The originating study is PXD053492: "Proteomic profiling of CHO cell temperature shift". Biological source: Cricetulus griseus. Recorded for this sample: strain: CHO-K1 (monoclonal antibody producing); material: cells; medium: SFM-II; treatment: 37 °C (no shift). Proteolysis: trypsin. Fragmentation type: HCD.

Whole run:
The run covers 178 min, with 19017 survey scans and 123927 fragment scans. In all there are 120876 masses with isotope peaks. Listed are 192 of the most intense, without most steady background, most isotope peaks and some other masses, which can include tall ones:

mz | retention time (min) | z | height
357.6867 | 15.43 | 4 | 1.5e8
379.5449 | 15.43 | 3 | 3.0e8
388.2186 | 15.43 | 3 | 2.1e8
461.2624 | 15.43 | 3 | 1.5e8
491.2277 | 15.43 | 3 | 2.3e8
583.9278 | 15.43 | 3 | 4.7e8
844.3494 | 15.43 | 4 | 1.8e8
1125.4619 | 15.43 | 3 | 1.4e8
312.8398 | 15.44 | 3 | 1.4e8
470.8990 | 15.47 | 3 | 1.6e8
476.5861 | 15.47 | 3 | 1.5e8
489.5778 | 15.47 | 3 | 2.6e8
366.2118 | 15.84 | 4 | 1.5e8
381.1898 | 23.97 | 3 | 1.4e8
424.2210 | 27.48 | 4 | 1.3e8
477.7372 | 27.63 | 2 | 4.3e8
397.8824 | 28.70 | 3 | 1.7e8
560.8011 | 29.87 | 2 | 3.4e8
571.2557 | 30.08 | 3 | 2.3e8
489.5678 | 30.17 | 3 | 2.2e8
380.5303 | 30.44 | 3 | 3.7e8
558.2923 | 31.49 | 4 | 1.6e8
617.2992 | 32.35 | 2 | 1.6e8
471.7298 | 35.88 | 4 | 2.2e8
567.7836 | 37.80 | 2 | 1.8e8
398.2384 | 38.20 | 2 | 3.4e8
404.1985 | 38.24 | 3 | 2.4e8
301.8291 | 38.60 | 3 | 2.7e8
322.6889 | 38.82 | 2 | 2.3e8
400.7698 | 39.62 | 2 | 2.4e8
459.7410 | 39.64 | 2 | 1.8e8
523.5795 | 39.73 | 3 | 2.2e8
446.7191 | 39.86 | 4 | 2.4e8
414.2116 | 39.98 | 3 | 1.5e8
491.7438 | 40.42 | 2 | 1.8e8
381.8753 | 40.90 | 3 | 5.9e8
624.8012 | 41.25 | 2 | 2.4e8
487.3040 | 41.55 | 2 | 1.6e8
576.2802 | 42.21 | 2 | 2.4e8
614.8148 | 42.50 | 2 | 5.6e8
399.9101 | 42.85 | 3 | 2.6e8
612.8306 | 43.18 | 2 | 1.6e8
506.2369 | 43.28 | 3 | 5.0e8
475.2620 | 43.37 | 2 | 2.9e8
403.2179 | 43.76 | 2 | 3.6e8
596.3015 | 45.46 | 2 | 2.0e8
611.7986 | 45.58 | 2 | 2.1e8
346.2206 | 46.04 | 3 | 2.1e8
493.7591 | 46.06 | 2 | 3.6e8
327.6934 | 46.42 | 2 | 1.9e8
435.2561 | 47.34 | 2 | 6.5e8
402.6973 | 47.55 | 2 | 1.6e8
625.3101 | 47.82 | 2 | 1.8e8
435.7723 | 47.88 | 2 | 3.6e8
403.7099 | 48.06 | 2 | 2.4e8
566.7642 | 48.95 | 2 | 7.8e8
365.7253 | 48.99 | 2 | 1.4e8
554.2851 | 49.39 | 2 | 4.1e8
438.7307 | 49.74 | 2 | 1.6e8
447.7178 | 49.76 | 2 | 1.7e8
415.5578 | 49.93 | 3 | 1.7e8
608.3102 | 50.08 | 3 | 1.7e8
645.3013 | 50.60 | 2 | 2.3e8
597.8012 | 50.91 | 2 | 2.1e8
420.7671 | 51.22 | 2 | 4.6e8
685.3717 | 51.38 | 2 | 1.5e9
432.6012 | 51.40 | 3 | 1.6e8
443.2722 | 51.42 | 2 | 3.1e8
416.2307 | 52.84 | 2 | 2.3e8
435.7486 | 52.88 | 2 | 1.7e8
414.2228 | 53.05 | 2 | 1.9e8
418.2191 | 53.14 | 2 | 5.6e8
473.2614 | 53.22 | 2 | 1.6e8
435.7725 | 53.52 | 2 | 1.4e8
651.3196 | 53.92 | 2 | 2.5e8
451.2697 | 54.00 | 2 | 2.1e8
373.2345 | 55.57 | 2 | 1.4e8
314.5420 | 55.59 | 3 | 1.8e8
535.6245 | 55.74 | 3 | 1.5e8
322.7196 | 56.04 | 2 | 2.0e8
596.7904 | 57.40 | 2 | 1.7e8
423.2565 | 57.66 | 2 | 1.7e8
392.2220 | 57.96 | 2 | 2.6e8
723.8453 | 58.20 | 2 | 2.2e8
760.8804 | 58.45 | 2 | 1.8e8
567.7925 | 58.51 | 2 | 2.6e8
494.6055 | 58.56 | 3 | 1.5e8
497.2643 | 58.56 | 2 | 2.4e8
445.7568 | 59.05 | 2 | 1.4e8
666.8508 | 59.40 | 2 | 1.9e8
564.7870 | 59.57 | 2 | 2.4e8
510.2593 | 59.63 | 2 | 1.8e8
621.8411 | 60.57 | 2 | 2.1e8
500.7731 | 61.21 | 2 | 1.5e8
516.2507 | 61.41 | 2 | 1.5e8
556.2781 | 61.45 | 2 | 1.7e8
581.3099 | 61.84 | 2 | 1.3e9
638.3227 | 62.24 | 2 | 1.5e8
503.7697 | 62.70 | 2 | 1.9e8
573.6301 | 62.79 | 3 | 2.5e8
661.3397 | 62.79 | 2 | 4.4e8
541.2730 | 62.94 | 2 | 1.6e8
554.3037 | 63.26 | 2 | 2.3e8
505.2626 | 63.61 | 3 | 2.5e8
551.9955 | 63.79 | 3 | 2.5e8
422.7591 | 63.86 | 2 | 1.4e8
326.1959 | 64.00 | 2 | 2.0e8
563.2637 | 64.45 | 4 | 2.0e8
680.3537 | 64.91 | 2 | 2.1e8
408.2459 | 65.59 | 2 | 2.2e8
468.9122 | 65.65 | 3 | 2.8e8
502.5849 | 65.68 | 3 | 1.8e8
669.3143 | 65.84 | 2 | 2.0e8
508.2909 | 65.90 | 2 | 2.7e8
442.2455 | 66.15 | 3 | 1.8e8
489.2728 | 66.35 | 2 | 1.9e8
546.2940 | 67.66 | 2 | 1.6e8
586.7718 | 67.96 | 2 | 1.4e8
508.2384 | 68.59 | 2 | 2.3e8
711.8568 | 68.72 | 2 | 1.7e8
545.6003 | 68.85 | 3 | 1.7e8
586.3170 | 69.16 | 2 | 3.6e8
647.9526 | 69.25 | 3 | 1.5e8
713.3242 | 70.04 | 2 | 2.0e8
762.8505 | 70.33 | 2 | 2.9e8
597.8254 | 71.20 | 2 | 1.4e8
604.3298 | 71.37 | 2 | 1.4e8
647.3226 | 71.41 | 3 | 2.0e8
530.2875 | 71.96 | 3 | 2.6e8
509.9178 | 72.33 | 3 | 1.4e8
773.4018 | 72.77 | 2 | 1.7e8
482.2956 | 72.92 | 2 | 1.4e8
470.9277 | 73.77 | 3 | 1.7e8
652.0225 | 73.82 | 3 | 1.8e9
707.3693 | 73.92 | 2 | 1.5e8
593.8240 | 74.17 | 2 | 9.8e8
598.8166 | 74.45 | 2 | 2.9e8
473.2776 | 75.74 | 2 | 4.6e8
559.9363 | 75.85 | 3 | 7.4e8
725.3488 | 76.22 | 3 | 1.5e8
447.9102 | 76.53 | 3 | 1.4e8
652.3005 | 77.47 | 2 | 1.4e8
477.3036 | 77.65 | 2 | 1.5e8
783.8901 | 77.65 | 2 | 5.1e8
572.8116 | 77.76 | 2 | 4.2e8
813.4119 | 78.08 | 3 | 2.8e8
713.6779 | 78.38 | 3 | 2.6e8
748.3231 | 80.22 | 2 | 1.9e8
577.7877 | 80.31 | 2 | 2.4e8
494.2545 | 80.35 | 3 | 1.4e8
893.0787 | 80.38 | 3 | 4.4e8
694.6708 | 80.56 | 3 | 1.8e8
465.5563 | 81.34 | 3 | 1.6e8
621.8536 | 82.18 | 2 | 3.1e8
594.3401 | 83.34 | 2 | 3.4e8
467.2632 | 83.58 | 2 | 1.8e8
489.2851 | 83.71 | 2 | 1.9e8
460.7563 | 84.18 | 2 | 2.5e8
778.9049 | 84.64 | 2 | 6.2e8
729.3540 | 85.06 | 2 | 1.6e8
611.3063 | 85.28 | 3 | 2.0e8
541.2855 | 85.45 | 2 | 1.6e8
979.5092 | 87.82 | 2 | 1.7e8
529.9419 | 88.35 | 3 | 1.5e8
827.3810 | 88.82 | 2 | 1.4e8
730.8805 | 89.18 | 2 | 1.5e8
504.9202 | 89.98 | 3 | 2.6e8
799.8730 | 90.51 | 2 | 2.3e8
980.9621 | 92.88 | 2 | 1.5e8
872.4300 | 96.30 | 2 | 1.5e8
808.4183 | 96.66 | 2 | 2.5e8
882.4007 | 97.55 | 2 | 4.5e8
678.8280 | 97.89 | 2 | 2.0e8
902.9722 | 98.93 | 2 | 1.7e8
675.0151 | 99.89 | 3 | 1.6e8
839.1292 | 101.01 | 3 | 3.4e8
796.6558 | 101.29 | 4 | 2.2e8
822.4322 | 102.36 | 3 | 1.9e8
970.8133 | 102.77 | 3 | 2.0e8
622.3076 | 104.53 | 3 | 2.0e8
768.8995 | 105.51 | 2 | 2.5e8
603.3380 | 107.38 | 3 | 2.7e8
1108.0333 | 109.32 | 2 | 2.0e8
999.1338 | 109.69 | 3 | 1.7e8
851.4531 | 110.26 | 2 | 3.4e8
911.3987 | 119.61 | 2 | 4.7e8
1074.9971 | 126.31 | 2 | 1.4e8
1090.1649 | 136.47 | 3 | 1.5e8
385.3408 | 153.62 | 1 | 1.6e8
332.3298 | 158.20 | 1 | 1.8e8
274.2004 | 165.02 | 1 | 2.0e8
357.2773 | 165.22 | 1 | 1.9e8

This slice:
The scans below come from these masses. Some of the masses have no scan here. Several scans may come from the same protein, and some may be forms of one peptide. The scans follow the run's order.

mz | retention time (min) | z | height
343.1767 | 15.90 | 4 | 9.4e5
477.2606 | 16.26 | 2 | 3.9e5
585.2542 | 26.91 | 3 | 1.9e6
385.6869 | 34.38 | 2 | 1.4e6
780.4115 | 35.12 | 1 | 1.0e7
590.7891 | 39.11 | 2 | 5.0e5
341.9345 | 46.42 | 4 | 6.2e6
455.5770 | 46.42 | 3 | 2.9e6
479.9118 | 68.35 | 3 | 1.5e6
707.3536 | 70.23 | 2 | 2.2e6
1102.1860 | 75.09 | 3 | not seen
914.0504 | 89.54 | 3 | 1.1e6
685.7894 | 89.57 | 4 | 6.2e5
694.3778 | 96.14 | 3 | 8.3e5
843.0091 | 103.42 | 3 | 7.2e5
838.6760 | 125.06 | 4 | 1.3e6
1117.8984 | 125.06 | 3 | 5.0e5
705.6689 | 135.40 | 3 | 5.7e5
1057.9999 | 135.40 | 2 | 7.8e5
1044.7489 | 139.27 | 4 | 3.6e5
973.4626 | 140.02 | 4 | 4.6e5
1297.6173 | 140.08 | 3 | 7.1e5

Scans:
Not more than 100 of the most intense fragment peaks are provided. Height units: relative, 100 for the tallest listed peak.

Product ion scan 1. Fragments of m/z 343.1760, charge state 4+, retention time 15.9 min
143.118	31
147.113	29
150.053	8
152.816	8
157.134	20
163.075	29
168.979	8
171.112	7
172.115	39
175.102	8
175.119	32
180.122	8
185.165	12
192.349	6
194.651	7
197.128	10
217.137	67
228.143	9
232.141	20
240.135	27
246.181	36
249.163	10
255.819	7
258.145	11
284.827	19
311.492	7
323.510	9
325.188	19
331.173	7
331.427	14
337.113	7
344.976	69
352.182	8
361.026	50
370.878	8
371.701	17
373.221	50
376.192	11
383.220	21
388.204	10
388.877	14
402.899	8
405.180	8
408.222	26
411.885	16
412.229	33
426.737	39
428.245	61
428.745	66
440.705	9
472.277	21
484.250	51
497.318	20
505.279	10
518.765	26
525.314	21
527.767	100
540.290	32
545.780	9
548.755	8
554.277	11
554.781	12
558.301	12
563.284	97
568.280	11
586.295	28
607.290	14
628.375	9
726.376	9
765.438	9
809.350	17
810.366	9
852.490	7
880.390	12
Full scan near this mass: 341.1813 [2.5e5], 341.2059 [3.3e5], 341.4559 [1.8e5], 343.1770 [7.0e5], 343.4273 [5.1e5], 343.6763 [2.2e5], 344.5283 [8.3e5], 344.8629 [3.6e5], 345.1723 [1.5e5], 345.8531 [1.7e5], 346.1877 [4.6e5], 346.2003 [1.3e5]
Best hit: MIASDSHRPEVK
Est. probability: 0.99
From: Bcl-2-associated transcription factor 1-like isoform X2 (LOC100764824, A0A9J7G3Q4)
Identified fragments:
ion	m/z
y9++	527.767
y10++	563.284
a2	217.137
y8++	484.250
y7++	426.737
y2	246.181
y1	147.113
y9-H2O++	518.765
y6++	383.220
y4	472.277
y7+++	284.827
y10-H2O++ 13C	554.781
y10-H2O++	554.277
y5	628.375
b8-H2O++	440.705
y6	765.438
y9+++	352.182
y6+++	255.819

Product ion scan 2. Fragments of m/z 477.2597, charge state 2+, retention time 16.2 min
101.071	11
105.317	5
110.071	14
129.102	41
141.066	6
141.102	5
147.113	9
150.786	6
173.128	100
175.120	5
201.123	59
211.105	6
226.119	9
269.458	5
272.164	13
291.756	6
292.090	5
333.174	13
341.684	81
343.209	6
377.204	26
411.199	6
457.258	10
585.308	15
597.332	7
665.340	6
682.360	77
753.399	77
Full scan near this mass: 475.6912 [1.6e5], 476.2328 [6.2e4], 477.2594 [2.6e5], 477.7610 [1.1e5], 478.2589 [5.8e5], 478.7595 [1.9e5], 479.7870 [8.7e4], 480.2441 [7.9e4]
Best hit: TVAPQNAPR
Est. probability: 0.99
From: Bcl-2-associated transcription factor 1-like isoform X2 (LOC100764824, A0A9J7G3Q4)
Identified fragments:
ion	m/z
a2	173.128
y6++	341.684
y7	753.399
b7	682.360
b2	201.123
y7++	377.204
y5	585.308
y6-NH3++	333.174
b3	272.164
Q immonium	101.071
y4	457.258
PQ internal	226.119
APQN internal	411.199
y6-NH3	665.340
y3	343.209
y1	175.120

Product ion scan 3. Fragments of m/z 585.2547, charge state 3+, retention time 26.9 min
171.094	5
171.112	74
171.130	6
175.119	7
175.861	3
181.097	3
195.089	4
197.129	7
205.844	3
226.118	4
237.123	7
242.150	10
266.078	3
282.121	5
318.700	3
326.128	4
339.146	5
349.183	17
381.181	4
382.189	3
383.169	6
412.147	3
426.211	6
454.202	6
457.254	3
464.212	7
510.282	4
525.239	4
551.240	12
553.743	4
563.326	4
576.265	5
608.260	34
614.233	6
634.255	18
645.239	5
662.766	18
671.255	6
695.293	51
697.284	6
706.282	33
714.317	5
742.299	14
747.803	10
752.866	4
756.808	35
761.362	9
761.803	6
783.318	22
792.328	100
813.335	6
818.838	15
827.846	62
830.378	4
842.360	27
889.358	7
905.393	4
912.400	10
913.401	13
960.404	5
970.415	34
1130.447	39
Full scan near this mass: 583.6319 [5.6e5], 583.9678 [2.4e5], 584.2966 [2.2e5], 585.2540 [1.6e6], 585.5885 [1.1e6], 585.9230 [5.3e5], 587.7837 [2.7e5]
Best hit: VAATSGHC[Carbamidomethyl]GAFSGSDSSR
Est. probability: 0.99
From: Constitutive coactivator of PPAR-gamma-like protein 1 isoform X4 (Fam120a, A0A9J7FT24)
Identified fragments:
ion	m/z
y16++	792.328
b2	171.112
y17++	827.846
y7	695.293
y11	1130.447
y15++	756.808
y6	608.260
y10	970.415
y14++	706.282
y8	842.360
y16-H2O++	783.318
y12++	634.255
y13++	662.766
y3	349.183
y17-H2O++	818.838
y9	913.401
y5	551.240
b10	912.400
b3	242.150
y15-H2O++	747.803
y1	175.119
y4	464.212
y14-H2O++	697.284
TSGH internal	383.169
y7-H2O++	339.146
SGH internal	282.121
GH internal	195.089

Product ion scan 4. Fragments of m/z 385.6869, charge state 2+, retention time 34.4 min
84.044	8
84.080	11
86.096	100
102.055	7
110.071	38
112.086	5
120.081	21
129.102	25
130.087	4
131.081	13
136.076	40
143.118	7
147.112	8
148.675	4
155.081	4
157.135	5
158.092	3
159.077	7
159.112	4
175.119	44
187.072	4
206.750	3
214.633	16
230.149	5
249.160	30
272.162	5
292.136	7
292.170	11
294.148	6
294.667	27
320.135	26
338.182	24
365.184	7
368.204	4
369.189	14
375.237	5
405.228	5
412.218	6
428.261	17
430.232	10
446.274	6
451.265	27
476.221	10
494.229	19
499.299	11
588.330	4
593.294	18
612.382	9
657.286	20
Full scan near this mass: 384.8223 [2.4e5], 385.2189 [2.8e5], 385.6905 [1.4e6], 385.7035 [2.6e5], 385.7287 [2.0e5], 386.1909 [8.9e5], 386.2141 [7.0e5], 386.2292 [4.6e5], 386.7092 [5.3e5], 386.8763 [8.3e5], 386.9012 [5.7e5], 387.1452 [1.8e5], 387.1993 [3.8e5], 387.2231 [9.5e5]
Best hit: none found

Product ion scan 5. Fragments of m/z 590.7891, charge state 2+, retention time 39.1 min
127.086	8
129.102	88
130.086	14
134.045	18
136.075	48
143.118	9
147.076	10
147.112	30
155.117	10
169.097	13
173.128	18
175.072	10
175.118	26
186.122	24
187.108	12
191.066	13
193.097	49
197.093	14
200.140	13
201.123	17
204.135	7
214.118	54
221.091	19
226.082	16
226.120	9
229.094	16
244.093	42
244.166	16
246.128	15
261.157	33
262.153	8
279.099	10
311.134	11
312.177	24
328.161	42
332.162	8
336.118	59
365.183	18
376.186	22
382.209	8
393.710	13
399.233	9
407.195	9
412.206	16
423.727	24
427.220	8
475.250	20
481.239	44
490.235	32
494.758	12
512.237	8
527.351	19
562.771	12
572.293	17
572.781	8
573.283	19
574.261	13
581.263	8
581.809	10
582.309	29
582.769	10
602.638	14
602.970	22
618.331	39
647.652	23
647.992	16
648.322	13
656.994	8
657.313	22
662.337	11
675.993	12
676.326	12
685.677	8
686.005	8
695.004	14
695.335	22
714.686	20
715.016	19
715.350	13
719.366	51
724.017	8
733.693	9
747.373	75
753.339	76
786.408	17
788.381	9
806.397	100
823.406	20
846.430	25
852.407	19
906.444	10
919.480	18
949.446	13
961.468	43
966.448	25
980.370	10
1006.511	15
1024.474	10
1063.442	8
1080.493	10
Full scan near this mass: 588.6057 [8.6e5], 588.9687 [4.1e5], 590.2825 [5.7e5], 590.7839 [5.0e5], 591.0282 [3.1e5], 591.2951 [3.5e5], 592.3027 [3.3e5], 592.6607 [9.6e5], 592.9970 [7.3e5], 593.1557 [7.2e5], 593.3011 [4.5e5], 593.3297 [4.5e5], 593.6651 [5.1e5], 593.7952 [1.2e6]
Best hit: SSSLSGSAELSR
Est. probability: 0.90
From: ADP ribosylation factor guanine nucleotide exchange factor 2 (Arfgef2, A0A8C2MHG9)
Identified fragments:
ion	m/z
y8	806.397
y7	719.366
b3-H2O	244.093
y1	175.118
y9	919.480
y10	1006.511
y10-H2O++	494.758
a2	147.076
b2	175.072
y8-H2O	788.381
y2	262.153
Looks chimeric with: VNNVYDVDNK, 2+, precursor 590.29. Ions: y1 147.112, b2 214.118, b3 328.161, y4 475.250, y6 753.339, y7 852.407, y8 966.448, y9 1080.493

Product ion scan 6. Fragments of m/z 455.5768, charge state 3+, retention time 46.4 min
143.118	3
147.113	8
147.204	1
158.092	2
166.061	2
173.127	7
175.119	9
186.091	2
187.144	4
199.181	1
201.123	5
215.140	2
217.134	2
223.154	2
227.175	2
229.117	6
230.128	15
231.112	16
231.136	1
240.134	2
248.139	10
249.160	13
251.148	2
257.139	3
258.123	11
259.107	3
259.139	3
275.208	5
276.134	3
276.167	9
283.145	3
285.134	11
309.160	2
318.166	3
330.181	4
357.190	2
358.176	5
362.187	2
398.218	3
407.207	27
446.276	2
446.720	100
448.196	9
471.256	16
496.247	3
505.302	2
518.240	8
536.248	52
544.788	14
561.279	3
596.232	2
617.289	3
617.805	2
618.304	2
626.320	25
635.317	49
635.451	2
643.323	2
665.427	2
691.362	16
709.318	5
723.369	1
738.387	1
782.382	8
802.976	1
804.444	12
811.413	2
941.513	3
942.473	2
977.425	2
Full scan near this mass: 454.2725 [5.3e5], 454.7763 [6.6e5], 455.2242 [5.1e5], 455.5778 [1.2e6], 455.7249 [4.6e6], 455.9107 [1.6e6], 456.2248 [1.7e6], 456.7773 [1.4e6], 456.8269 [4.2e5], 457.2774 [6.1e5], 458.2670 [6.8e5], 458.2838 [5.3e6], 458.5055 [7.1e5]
Best hit: LYFHIGETEKK
Est. probability: 0.99
From: Transmembrane emp24 domain-containing protein 9 (Tmed9, A0A3L7HUU1)
Identified fragments:
ion	m/z
y10++	626.320
y6	691.362
y8++	471.256
y9++	544.788
a2	249.160
y7	804.444
YFH internal	448.196
y1	147.113
y2	275.208
b4	561.279
FHI internal	398.218
y8	941.513
b6-H2O++	357.190
y4	505.302
y10-NH3++ 13C	618.304
y5-NH3++	309.160
y10-NH3++	617.805

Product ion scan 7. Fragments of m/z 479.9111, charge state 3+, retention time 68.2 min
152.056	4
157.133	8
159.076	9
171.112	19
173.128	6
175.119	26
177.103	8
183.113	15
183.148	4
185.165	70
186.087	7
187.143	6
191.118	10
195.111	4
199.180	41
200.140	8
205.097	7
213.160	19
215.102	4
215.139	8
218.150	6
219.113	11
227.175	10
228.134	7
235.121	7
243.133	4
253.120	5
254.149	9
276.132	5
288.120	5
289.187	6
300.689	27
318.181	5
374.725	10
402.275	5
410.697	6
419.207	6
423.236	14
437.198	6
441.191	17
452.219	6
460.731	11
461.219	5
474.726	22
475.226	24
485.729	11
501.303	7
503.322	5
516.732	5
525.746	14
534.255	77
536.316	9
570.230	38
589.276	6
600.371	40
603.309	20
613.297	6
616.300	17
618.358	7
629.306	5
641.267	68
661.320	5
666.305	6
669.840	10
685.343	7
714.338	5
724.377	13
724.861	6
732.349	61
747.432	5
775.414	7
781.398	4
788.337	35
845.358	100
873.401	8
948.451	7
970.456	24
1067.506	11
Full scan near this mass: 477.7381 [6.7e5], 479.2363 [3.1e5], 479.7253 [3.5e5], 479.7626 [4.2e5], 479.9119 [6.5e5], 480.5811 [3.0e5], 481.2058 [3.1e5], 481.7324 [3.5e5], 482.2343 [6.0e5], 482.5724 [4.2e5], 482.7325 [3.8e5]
Best hit: VLSAPPHFHFGQT
Est. probability: 0.99
From: Elongation factor 1-gamma (Eef1g, A0A9J7JHW4)
Identified fragments:
ion	m/z
y9++	534.255
a2	185.165
y8	970.456
b2	213.160
PPHFH internal	616.300
y9-NH3++	525.746
y8++	485.729
y9	1067.506
y12++	669.840
y7	873.401
y5	589.276
y7++	437.198
y11++	613.297
y4	452.219
y3-NH3	288.120
y12-NH3++	661.320

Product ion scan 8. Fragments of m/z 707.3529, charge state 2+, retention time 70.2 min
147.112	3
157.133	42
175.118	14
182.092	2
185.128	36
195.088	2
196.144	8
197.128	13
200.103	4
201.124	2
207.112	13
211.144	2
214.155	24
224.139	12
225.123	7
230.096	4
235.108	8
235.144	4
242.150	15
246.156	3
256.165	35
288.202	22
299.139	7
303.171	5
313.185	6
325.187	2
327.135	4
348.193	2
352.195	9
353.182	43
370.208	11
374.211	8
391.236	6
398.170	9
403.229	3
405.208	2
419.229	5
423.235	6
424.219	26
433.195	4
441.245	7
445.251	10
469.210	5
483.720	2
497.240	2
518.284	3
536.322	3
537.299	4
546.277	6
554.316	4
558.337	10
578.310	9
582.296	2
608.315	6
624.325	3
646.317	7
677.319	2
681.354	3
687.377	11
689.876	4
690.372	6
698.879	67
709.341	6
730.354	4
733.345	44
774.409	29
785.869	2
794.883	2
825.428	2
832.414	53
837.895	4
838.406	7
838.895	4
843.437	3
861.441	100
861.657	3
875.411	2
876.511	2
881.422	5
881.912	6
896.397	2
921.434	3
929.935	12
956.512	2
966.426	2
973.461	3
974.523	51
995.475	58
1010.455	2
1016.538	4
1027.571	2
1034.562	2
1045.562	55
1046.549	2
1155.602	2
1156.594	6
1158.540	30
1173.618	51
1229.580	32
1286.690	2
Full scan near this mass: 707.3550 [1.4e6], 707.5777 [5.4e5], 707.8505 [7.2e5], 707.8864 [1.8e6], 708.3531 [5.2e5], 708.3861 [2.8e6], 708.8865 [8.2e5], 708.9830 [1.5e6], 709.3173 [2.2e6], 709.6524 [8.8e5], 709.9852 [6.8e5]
Best hit: AIAYYVSNEDLR
Est. probability: 0.99
From: a variant or close relative of Elongation factor 1-gamma (Eef1g, A0A9J7JHW4)
Identified fragments:
ion	m/z
y8	995.475
y7	832.414
y6	733.345
a2	157.133
b2	185.128
b3	256.165
y10	1229.580
y9	1158.540
y2	288.202
y1	175.118
AYY internal	398.170
y5	646.317
a4	391.236
b4	419.229
b6	681.354
y3	403.229
IAY internal	348.193
AYYV internal	497.240
b5	582.296

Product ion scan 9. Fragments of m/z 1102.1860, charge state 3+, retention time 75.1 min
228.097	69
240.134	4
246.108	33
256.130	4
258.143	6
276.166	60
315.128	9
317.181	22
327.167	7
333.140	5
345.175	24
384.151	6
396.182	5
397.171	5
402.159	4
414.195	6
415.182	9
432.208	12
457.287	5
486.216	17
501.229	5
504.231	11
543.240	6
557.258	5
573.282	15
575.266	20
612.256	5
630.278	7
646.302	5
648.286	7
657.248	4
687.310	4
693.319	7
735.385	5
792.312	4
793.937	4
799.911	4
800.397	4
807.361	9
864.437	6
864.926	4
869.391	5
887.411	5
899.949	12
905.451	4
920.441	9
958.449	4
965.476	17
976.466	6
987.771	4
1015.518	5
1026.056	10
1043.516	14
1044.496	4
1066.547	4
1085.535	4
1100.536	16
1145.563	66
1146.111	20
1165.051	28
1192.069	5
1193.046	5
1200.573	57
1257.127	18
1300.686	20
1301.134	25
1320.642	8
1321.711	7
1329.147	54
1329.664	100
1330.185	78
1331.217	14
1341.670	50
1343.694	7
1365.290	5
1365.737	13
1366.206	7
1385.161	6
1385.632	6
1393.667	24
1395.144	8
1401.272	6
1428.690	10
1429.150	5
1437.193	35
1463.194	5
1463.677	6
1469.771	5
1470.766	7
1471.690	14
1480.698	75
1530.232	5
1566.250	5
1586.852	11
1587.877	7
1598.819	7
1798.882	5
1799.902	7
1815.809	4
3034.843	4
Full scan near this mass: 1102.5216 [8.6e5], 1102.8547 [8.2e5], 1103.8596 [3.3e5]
Best hit: SSAVSSEGSLAENGVMAEEKPVPQLNGSTGDTR
Est. probability: 0.99
From: Constitutive coactivator of PPAR-gamma-like protein 1 isoform X4 (Fam120a, A0A9J7FT24)
Identified fragments:
ion	m/z
y29++	1480.698
b3-H2O	228.097
y11	1145.563
y2	276.166
y23++	1200.573
y26++	1329.147
y13	1341.670
y28++	1437.193
b3	246.108
y22++	1165.051
b4	345.175
y27++	1393.667
a4	317.181
y24++	1257.127
y18++	965.476
y21++	1100.536
y11++	573.282
y29-H2O++	1471.690
y20++	1043.516
y17++	899.949
b5	432.208
y28-NH3++	1428.690
y9	920.441
y8	807.361
AEN internal	315.128
y26-NH3++	1320.642
y14 13C	1470.766
b4-H2O	327.167
b7-H2O	630.278
y15	1598.819
y7	693.319
b7	648.286
EK internal	258.143
y27-NH3++	1385.161
b5-H2O	414.195
y16++	864.437
b11	976.466
y23-NH3++	1192.069
y14	1469.771
y17	1798.882
y30++	1530.232
b10-H2O	887.411
b24++	1193.046
b6-H2O	501.229
y14++	735.385
EK-H2O internal	240.134
y15++	799.911
b11-H2O	958.449

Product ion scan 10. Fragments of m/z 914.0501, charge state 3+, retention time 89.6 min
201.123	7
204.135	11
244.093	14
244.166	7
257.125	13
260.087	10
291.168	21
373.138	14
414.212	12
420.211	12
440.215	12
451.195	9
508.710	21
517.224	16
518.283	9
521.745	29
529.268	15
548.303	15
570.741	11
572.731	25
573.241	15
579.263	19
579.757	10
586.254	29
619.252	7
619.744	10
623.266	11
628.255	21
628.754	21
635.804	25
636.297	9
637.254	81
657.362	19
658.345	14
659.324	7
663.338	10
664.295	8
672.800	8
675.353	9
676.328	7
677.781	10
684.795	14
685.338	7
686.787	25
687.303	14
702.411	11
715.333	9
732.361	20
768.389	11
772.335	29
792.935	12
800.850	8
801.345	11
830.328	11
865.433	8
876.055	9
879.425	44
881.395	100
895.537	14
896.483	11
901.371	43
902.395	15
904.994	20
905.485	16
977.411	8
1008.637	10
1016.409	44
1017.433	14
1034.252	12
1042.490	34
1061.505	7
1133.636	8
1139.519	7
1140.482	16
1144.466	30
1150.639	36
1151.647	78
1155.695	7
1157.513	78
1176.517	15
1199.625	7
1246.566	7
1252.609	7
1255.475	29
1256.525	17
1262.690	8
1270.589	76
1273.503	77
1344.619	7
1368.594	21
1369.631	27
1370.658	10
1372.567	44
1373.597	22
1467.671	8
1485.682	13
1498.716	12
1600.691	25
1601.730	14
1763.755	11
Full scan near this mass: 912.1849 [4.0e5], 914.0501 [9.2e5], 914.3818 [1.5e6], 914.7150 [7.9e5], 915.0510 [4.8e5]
Best hit: GRAEGDWEDQEVLDYFS[Phospho]DKESGK
Est. probability: 0.99
From: Bcl-2-associated transcription factor 1-like isoform X2 (LOC100764824, A0A9J7G3Q4)
Identified fragments:
ion	m/z
p-H3PO4+++	881.395
b11++	637.254
y10-H3PO4	1157.513
b11	1273.503
y11-H3PO4	1270.589
y8-H3PO4	879.425
b12	1372.567
b9	1016.409
b8	901.371
y9-H3PO4	1042.490
b10	1144.466
b6	586.254
y9-H3PO4++	521.745
b7	772.335
y10	1255.475
b14	1600.691
b12++	686.787
b10++	572.731
y11-H3PO4++	635.804
b11-NH3++	628.754
y3	291.168
y10++	628.255
y11	1368.594
b9++	508.710
y7-H3PO4	732.361
y10-H3PO4++	579.263
y9	1140.482
b20-H3PO4++	1176.517
y5	548.303
DQ internal	244.093
y11++	684.795
EDQ internal	373.138
b13	1485.682
y8-H3PO4++	440.215
b4	414.212
y4	420.211
y13-H3PO4	1498.716
y7	830.328
b14++ 13C	801.345
y9++	570.741
y2	204.135
b15	1763.755
y10-NH3++	619.744
y6	663.338
b12-H2O++	677.781
b8++	451.195
b13-H2O	1467.671
b14++	800.850
y8	977.411
y12-H3PO4++	685.338
y10-H2O++	619.252

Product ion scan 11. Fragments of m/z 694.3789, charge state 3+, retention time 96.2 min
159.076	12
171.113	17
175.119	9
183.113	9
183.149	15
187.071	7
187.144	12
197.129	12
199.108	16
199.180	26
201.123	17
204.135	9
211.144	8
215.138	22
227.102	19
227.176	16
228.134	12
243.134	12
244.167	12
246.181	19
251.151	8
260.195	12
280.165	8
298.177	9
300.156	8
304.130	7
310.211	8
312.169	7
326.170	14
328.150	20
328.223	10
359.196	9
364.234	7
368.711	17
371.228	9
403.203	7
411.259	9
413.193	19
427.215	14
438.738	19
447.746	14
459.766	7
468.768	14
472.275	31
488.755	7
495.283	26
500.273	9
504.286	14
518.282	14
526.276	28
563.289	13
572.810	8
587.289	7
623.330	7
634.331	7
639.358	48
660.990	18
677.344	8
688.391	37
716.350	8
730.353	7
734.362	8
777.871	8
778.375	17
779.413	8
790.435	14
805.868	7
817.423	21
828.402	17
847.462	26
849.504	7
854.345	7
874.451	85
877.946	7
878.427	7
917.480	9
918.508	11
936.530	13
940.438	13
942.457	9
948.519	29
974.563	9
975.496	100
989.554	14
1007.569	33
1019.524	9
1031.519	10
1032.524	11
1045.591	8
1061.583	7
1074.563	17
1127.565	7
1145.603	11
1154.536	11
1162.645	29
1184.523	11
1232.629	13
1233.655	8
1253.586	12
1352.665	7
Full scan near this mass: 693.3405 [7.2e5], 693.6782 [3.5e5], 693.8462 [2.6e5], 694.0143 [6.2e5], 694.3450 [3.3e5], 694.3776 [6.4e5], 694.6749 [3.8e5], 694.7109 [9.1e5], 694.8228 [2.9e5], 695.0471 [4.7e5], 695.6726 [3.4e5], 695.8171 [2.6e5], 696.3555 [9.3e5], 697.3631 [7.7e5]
Best hit: FQHIIPISAVTGEGIEELK
Est. probability: 0.99
From: GTP-binding protein 10 (Gtpbp10, G3HL83)
Identified fragments:
ion	m/z
y9	975.496
y8	874.451
b5	639.358
y6	688.391
b9	1007.569
b4	526.276
b9-H2O++	495.283
y7	817.423
b3	413.193
y10	1074.563
b6++	368.711
b8++	468.768
y4	518.282
b9++	504.286
b9-H2O	989.554
b8	936.530
y12	1232.629
y2	260.195
b8-H2O	918.508
y11	1145.603
PIS internal	298.177
IPIS internal	411.259
y4-H2O	500.273
y3-H2O	371.228
PIS-H2O internal	280.165
EGI internal	300.156
b7	849.504
HII internal	364.234
b8-H2O++	459.766

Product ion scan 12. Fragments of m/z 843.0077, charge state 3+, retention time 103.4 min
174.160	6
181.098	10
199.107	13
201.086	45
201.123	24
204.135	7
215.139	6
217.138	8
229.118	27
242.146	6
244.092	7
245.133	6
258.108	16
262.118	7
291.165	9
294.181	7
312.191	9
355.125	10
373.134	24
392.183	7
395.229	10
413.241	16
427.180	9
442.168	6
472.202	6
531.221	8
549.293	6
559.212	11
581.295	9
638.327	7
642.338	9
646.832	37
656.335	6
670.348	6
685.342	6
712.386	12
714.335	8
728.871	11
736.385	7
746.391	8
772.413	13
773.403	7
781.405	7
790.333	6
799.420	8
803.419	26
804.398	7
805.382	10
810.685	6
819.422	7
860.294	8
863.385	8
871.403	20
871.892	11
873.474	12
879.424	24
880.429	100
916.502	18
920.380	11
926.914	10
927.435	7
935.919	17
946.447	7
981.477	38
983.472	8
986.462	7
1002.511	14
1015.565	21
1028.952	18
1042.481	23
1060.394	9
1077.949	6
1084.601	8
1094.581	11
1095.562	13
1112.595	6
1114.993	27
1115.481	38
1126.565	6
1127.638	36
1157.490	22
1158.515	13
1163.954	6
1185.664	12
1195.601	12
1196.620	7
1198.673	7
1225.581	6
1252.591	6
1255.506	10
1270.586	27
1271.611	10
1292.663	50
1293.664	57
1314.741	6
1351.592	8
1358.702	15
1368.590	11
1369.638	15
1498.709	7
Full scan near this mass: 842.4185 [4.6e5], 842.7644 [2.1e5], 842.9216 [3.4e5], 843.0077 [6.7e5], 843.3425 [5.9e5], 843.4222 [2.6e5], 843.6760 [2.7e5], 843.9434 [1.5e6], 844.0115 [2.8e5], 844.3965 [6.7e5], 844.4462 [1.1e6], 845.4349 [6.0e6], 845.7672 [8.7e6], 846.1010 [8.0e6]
Relative to scan 10, the neutral mass is about 213.13 Da lighter. Shared peaks include scan 10's y2, y3 and y11. Moved by the same mass: scan 10's b4 to 201.086 (b2 here), b6 to 373.134 (b4 here), b7 to 559.212 (b5 here), b11 to 1060.394 (b9 here).
Best hit: AEGDWEDQEVLDYFS[Phospho]DKESGK
Est. probability: 0.80
Other candidates: AEGDWEDQEVLDYFSDKES[Phospho]GK (0.05)
These differ only in where the modification sits.
From: Bcl-2-associated transcription factor 1-like isoform X2 (LOC100764824, A0A9J7G3Q4)
Identified fragments for the first candidate:
ion	m/z
b2	201.086
y19-H3PO4++	1114.993
y11-H3PO4	1270.586
y8-H3PO4	879.424
b4	373.134
y9-H3PO4	1042.481
y10-H3PO4	1157.490
y15-H3PO4++	871.403
y17-H3PO4++	1028.952
y16-H3PO4++	935.919
b3	258.108
y12-H3PO4	1369.638
b5	559.212
y11	1368.590
y15++	920.380
y10	1255.506
b4-H2O	355.125
b9	1060.394
y3	291.165
a5	531.221
LDY internal	392.183
y13-H3PO4	1498.709
y2	204.135
y17++	1077.949
y19++	1163.954
DQEV internal	472.202
y12-H3PO4++	685.342
y13-NH3++	790.333

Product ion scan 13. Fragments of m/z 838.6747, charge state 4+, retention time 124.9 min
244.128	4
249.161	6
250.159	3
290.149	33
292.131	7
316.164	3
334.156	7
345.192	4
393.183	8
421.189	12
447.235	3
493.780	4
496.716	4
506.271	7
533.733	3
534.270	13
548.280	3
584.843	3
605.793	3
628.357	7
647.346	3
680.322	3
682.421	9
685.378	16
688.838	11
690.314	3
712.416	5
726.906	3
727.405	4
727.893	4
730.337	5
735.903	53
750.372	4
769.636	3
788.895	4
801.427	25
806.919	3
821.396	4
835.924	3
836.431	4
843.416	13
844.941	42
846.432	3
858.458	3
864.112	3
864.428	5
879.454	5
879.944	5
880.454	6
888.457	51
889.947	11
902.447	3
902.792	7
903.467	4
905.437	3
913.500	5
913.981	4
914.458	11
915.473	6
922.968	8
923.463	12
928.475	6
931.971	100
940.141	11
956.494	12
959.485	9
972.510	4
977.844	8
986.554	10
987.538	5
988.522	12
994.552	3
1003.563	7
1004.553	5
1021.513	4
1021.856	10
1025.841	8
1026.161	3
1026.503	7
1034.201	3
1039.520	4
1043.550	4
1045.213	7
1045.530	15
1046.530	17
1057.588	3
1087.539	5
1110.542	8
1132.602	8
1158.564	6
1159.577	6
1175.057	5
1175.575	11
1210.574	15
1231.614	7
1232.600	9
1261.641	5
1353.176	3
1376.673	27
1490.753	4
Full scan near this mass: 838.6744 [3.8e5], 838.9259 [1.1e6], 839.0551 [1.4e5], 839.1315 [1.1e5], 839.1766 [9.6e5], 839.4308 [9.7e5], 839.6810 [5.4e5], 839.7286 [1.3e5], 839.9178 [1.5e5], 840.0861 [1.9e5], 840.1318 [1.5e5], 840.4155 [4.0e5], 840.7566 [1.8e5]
Best hit: AFAMIIDKLEEDISSSMTNSTAASRPPVTLR
Est. probability: 0.99
From: Poly(RC)-binding protein 2 (I79_014816, G3HV39)
Identified fragments:
ion	m/z
y18++	931.971
y14++	735.903
y17++	888.457
y16++	844.941
b3	290.149
b12	1376.673
y15++	801.427
y13++	685.378
b5	534.270
y18-NH3++	923.463
b4	421.189
y19++	988.522
y26+++	940.141
b12++	688.838
y28+++ 13C	1021.856
b9-NH3	986.554
y6	682.421
y18-H2O++	922.968
y21++	1110.542
b10	1132.602
y27+++	977.844
y23++	1231.614
y29+++	1045.213
b9	1003.563
y12++	628.357
b11	1261.641
y17-NH3++	879.944
y17-H2O++	879.454
y22++	1175.057
y23+++	821.396
b9-NH3++	493.780
b14++	788.895
y28+++	1021.513
y14-NH3++	727.405
DK internal	244.128
y16-NH3++	836.431
b12-NH3++	680.322
y16-H2O++	835.924
y25+++	902.447
y24+++	864.112
y11++	584.843
y14-H2O++	726.906
b6	647.346
y25++	1353.176

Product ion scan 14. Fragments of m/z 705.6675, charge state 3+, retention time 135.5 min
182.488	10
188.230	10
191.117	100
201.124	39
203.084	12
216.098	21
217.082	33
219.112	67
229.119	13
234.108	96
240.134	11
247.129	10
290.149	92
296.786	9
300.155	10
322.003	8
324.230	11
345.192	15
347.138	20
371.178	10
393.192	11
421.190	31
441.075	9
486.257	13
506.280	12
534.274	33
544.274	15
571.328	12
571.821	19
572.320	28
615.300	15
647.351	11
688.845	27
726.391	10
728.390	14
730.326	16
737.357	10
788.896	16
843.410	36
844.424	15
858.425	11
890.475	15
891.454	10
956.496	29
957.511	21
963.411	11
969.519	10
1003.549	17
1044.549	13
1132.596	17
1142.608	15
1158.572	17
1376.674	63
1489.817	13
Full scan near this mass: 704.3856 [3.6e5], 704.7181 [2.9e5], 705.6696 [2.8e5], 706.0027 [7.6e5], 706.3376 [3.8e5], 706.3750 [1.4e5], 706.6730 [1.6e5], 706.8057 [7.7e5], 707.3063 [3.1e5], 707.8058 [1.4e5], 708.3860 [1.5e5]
Against scan 13, this peptide measures about 1236.69 Da lighter. Shared peaks include that scan's b4, b5, b6, b9, b10, b12, b12++ and b14++.
Best hit: AFAMIIDKLEEDISSSMTN
Est. probability: 0.99
From: Poly(RC)-binding protein 2 (I79_014816, G3HV39)
Identified fragments:
ion	m/z
a2	191.117
y2	234.108
b3	290.149
b2	219.112
b12	1376.674
IS internal	201.124
b5	534.274
y2-NH3	217.082
b4	421.190
b12++	688.845
y2-H2O	216.098
y3-H2O	347.138
b10	1132.596
b9	1003.549
b14++	788.896
b8	890.475
DKLE internal	486.257
ID internal	229.119
AM internal	203.084
a5	506.280
b6	647.351
a4	393.192

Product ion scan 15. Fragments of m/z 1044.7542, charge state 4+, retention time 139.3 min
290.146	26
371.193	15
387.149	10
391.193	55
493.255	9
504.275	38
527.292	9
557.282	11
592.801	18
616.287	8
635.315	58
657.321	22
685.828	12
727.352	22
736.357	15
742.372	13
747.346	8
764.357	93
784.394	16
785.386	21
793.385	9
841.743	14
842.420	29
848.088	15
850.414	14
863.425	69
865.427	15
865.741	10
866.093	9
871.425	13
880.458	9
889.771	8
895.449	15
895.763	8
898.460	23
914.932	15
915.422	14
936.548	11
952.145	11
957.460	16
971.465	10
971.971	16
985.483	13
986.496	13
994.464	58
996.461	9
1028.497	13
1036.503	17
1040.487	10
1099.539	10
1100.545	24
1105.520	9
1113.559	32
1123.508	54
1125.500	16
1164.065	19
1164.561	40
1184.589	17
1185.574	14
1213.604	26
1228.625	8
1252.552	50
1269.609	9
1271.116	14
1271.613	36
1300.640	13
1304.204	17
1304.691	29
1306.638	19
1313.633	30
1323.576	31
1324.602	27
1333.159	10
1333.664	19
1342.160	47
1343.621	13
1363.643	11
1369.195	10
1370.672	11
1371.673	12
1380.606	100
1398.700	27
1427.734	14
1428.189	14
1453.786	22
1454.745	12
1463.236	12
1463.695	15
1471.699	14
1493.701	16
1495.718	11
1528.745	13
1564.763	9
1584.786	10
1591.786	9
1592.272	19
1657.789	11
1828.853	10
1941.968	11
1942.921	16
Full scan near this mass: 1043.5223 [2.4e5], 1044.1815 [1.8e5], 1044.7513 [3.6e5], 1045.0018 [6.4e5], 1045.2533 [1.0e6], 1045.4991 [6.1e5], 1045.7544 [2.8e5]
Best hit: ERLQEELSQAEGTIDELKEQVDAALGAEEMVEMLTDR
Est. probability: 0.99
From: Dynactin subunit 1 (A0A8C2LRX9)
Identified fragments:
ion	m/z
y12	1380.606
y6	764.357
y7	863.425
y8	994.464
y5	635.315
y3	391.193
y9	1123.508
y10	1252.552
b24++	1342.160
b20++ 13C	1164.561
y4	504.275
b22++ 13C	1271.613
b9	1113.559
y11	1323.576
b11	1313.633
b25++	1398.700
y2	290.146
b21++	1213.604
b7	898.460
b11++	657.321
b13-H2O++	727.352
b6	785.386
b24-NH3++	1333.664
b23++	1306.638
b20++	1164.065
b10++	592.801
b10	1184.589
y13	1493.701
b17++ 13C	971.971
b14-NH3++	784.394
b16++	914.932
LQE internal	371.193
b13++	736.357
b13	1471.699
b15++	850.414
b22++	1271.116
b23+++	871.425
b8	985.483
b12 13C	1371.673
b12++	685.828
b17	1941.968
b9++	557.282
b12	1370.672
b24-H2O++	1333.159
b16	1828.853
p-NH3++++	1040.487
b14	1584.786
b17++	971.465
QEE internal	387.149
b4	527.292
b7-H2O	880.458
b8++	493.255
y9-H2O	1105.520
y14	1564.763
b29++	1591.786
y13++	747.346

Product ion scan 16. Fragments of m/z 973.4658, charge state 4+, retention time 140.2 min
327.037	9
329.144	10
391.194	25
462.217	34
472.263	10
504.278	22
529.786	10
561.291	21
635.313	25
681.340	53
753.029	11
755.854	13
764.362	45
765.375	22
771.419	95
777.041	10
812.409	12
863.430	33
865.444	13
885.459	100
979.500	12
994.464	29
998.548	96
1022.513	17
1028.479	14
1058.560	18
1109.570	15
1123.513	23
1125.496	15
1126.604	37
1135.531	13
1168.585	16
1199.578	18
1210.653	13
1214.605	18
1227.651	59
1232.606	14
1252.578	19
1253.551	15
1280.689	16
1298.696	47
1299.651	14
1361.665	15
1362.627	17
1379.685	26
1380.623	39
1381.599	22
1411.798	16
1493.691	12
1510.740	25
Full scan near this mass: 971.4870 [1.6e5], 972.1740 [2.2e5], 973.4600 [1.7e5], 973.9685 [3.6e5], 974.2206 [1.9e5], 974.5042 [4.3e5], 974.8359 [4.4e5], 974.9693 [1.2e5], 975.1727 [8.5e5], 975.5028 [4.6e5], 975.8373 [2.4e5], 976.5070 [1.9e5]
Compared with scan 15, the neutral mass is about 285.15 Da lighter. Recurring here: scan 15's y5, y6, y7, y8, y9, y10, y12 and y13. Shifted by that mass, divided by the ion's charge: that scan's b11 to 1028.479 (b9 here), b14 to 1299.651 (b12 here), b24++ to 1199.578 (b22++ here).
Best hit: LQEELSQAEGTIDELKEQVDAALGAEEMVEMLTDR
Est. probability: 0.90
From: Dynactin subunit 1 (A0A8C2LRX9)
Identified fragments:
ion	m/z
y6	764.362
y12	1380.623
y7	863.430
y8	994.464
y3	391.194
y5	635.313
y9	1123.513
y4	504.278
y10	1252.578
b22++	1199.578
y12-H2O	1362.627
b12	1299.651
b9	1028.479
y13	1493.691
QAE internal	329.144

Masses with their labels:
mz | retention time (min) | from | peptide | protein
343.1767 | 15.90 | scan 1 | MIASDSHRPEVK | Bcl-2-associated transcription factor 1-like isoform X2 (A0A9J7G3Q4)
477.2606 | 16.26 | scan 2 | TVAPQNAPR | Bcl-2-associated transcription factor 1-like isoform X2 (A0A9J7G3Q4)
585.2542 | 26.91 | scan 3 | VAATSGHC[Carbamidomethyl]GAFSGSDSSR | Fam120a
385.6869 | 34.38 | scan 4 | unknown | -
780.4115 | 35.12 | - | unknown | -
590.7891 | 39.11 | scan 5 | SSSLSGSAELSR | Arfgef2
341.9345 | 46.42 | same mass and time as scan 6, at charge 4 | LYFHIGETEKK | Tmed9
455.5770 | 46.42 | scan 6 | LYFHIGETEKK | Tmed9
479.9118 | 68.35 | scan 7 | VLSAPPHFHFGQT | Eef1g
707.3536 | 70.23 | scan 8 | AIAYYVSNEDLR | a variant or close relative of Eef1g
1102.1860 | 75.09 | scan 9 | SSAVSSEGSLAENGVMAEEKPVPQLNGSTGDTR | Fam120a
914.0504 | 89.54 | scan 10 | GRAEGDWEDQEVLDYFS[Phospho]DKESGK | Bcl-2-associated transcription factor 1-like isoform X2 (A0A9J7G3Q4)
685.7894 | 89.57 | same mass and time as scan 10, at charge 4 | GRAEGDWEDQEVLDYFS[Phospho]DKESGK | Bcl-2-associated transcription factor 1-like isoform X2 (A0A9J7G3Q4)
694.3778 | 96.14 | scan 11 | FQHIIPISAVTGEGIEELK | Gtpbp10
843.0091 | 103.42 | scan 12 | AEGDWEDQEVLDYFS[Phospho]DKESGK (site uncertain) | Bcl-2-associated transcription factor 1-like isoform X2 (A0A9J7G3Q4)
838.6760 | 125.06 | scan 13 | AFAMIIDKLEEDISSSMTNSTAASRPPVTLR | Poly(RC)-binding protein 2 (G3HV39)
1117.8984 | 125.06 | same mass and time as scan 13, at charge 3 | AFAMIIDKLEEDISSSMTNSTAASRPPVTLR | Poly(RC)-binding protein 2 (G3HV39)
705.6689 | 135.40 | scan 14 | AFAMIIDKLEEDISSSMTN | Poly(RC)-binding protein 2 (G3HV39)
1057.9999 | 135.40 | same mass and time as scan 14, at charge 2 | AFAMIIDKLEEDISSSMTN | Poly(RC)-binding protein 2 (G3HV39)
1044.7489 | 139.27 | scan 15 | ERLQEELSQAEGTIDELKEQVDAALGAEEMVEMLTDR | Dynactin subunit 1 (A0A8C2LRX9)
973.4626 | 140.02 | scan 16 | LQEELSQAEGTIDELKEQVDAALGAEEMVEMLTDR | Dynactin subunit 1 (A0A8C2LRX9)
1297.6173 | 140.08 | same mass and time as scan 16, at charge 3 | LQEELSQAEGTIDELKEQVDAALGAEEMVEMLTDR | Dynactin subunit 1 (A0A8C2LRX9)

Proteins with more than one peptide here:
- Scans 1, 2, 10 and 12: 4 peptides of Bcl-2-associated transcription factor 1-like isoform X2 (LOC100764824, A0A9J7G3Q4). These scans cover residues 303-311, 368-390 and 536-547 of its 920 residues.
- Scans 3 and 9: 2 peptides of Constitutive coactivator of PPAR-gamma-like protein 1 isoform X4 (Fam120a, A0A9J7FT24). These scans cover residues 913-930 and 1041-1073 of its 1119 residues.
- Scans 7 and 8: 2 peptides of Elongation factor 1-gamma (Eef1g, A0A9J7JHW4) or of its close relatives.
- Scans 13 and 14: 2 peptides of Poly(RC)-binding protein 2 (I79_014816, G3HV39). These scans cover residues 71-101 of its 362 residues.
- Scans 15 and 16: 2 peptides of Dynactin subunit 1 (A0A8C2LRX9). These scans cover residues 410-446 of its 1281 residues.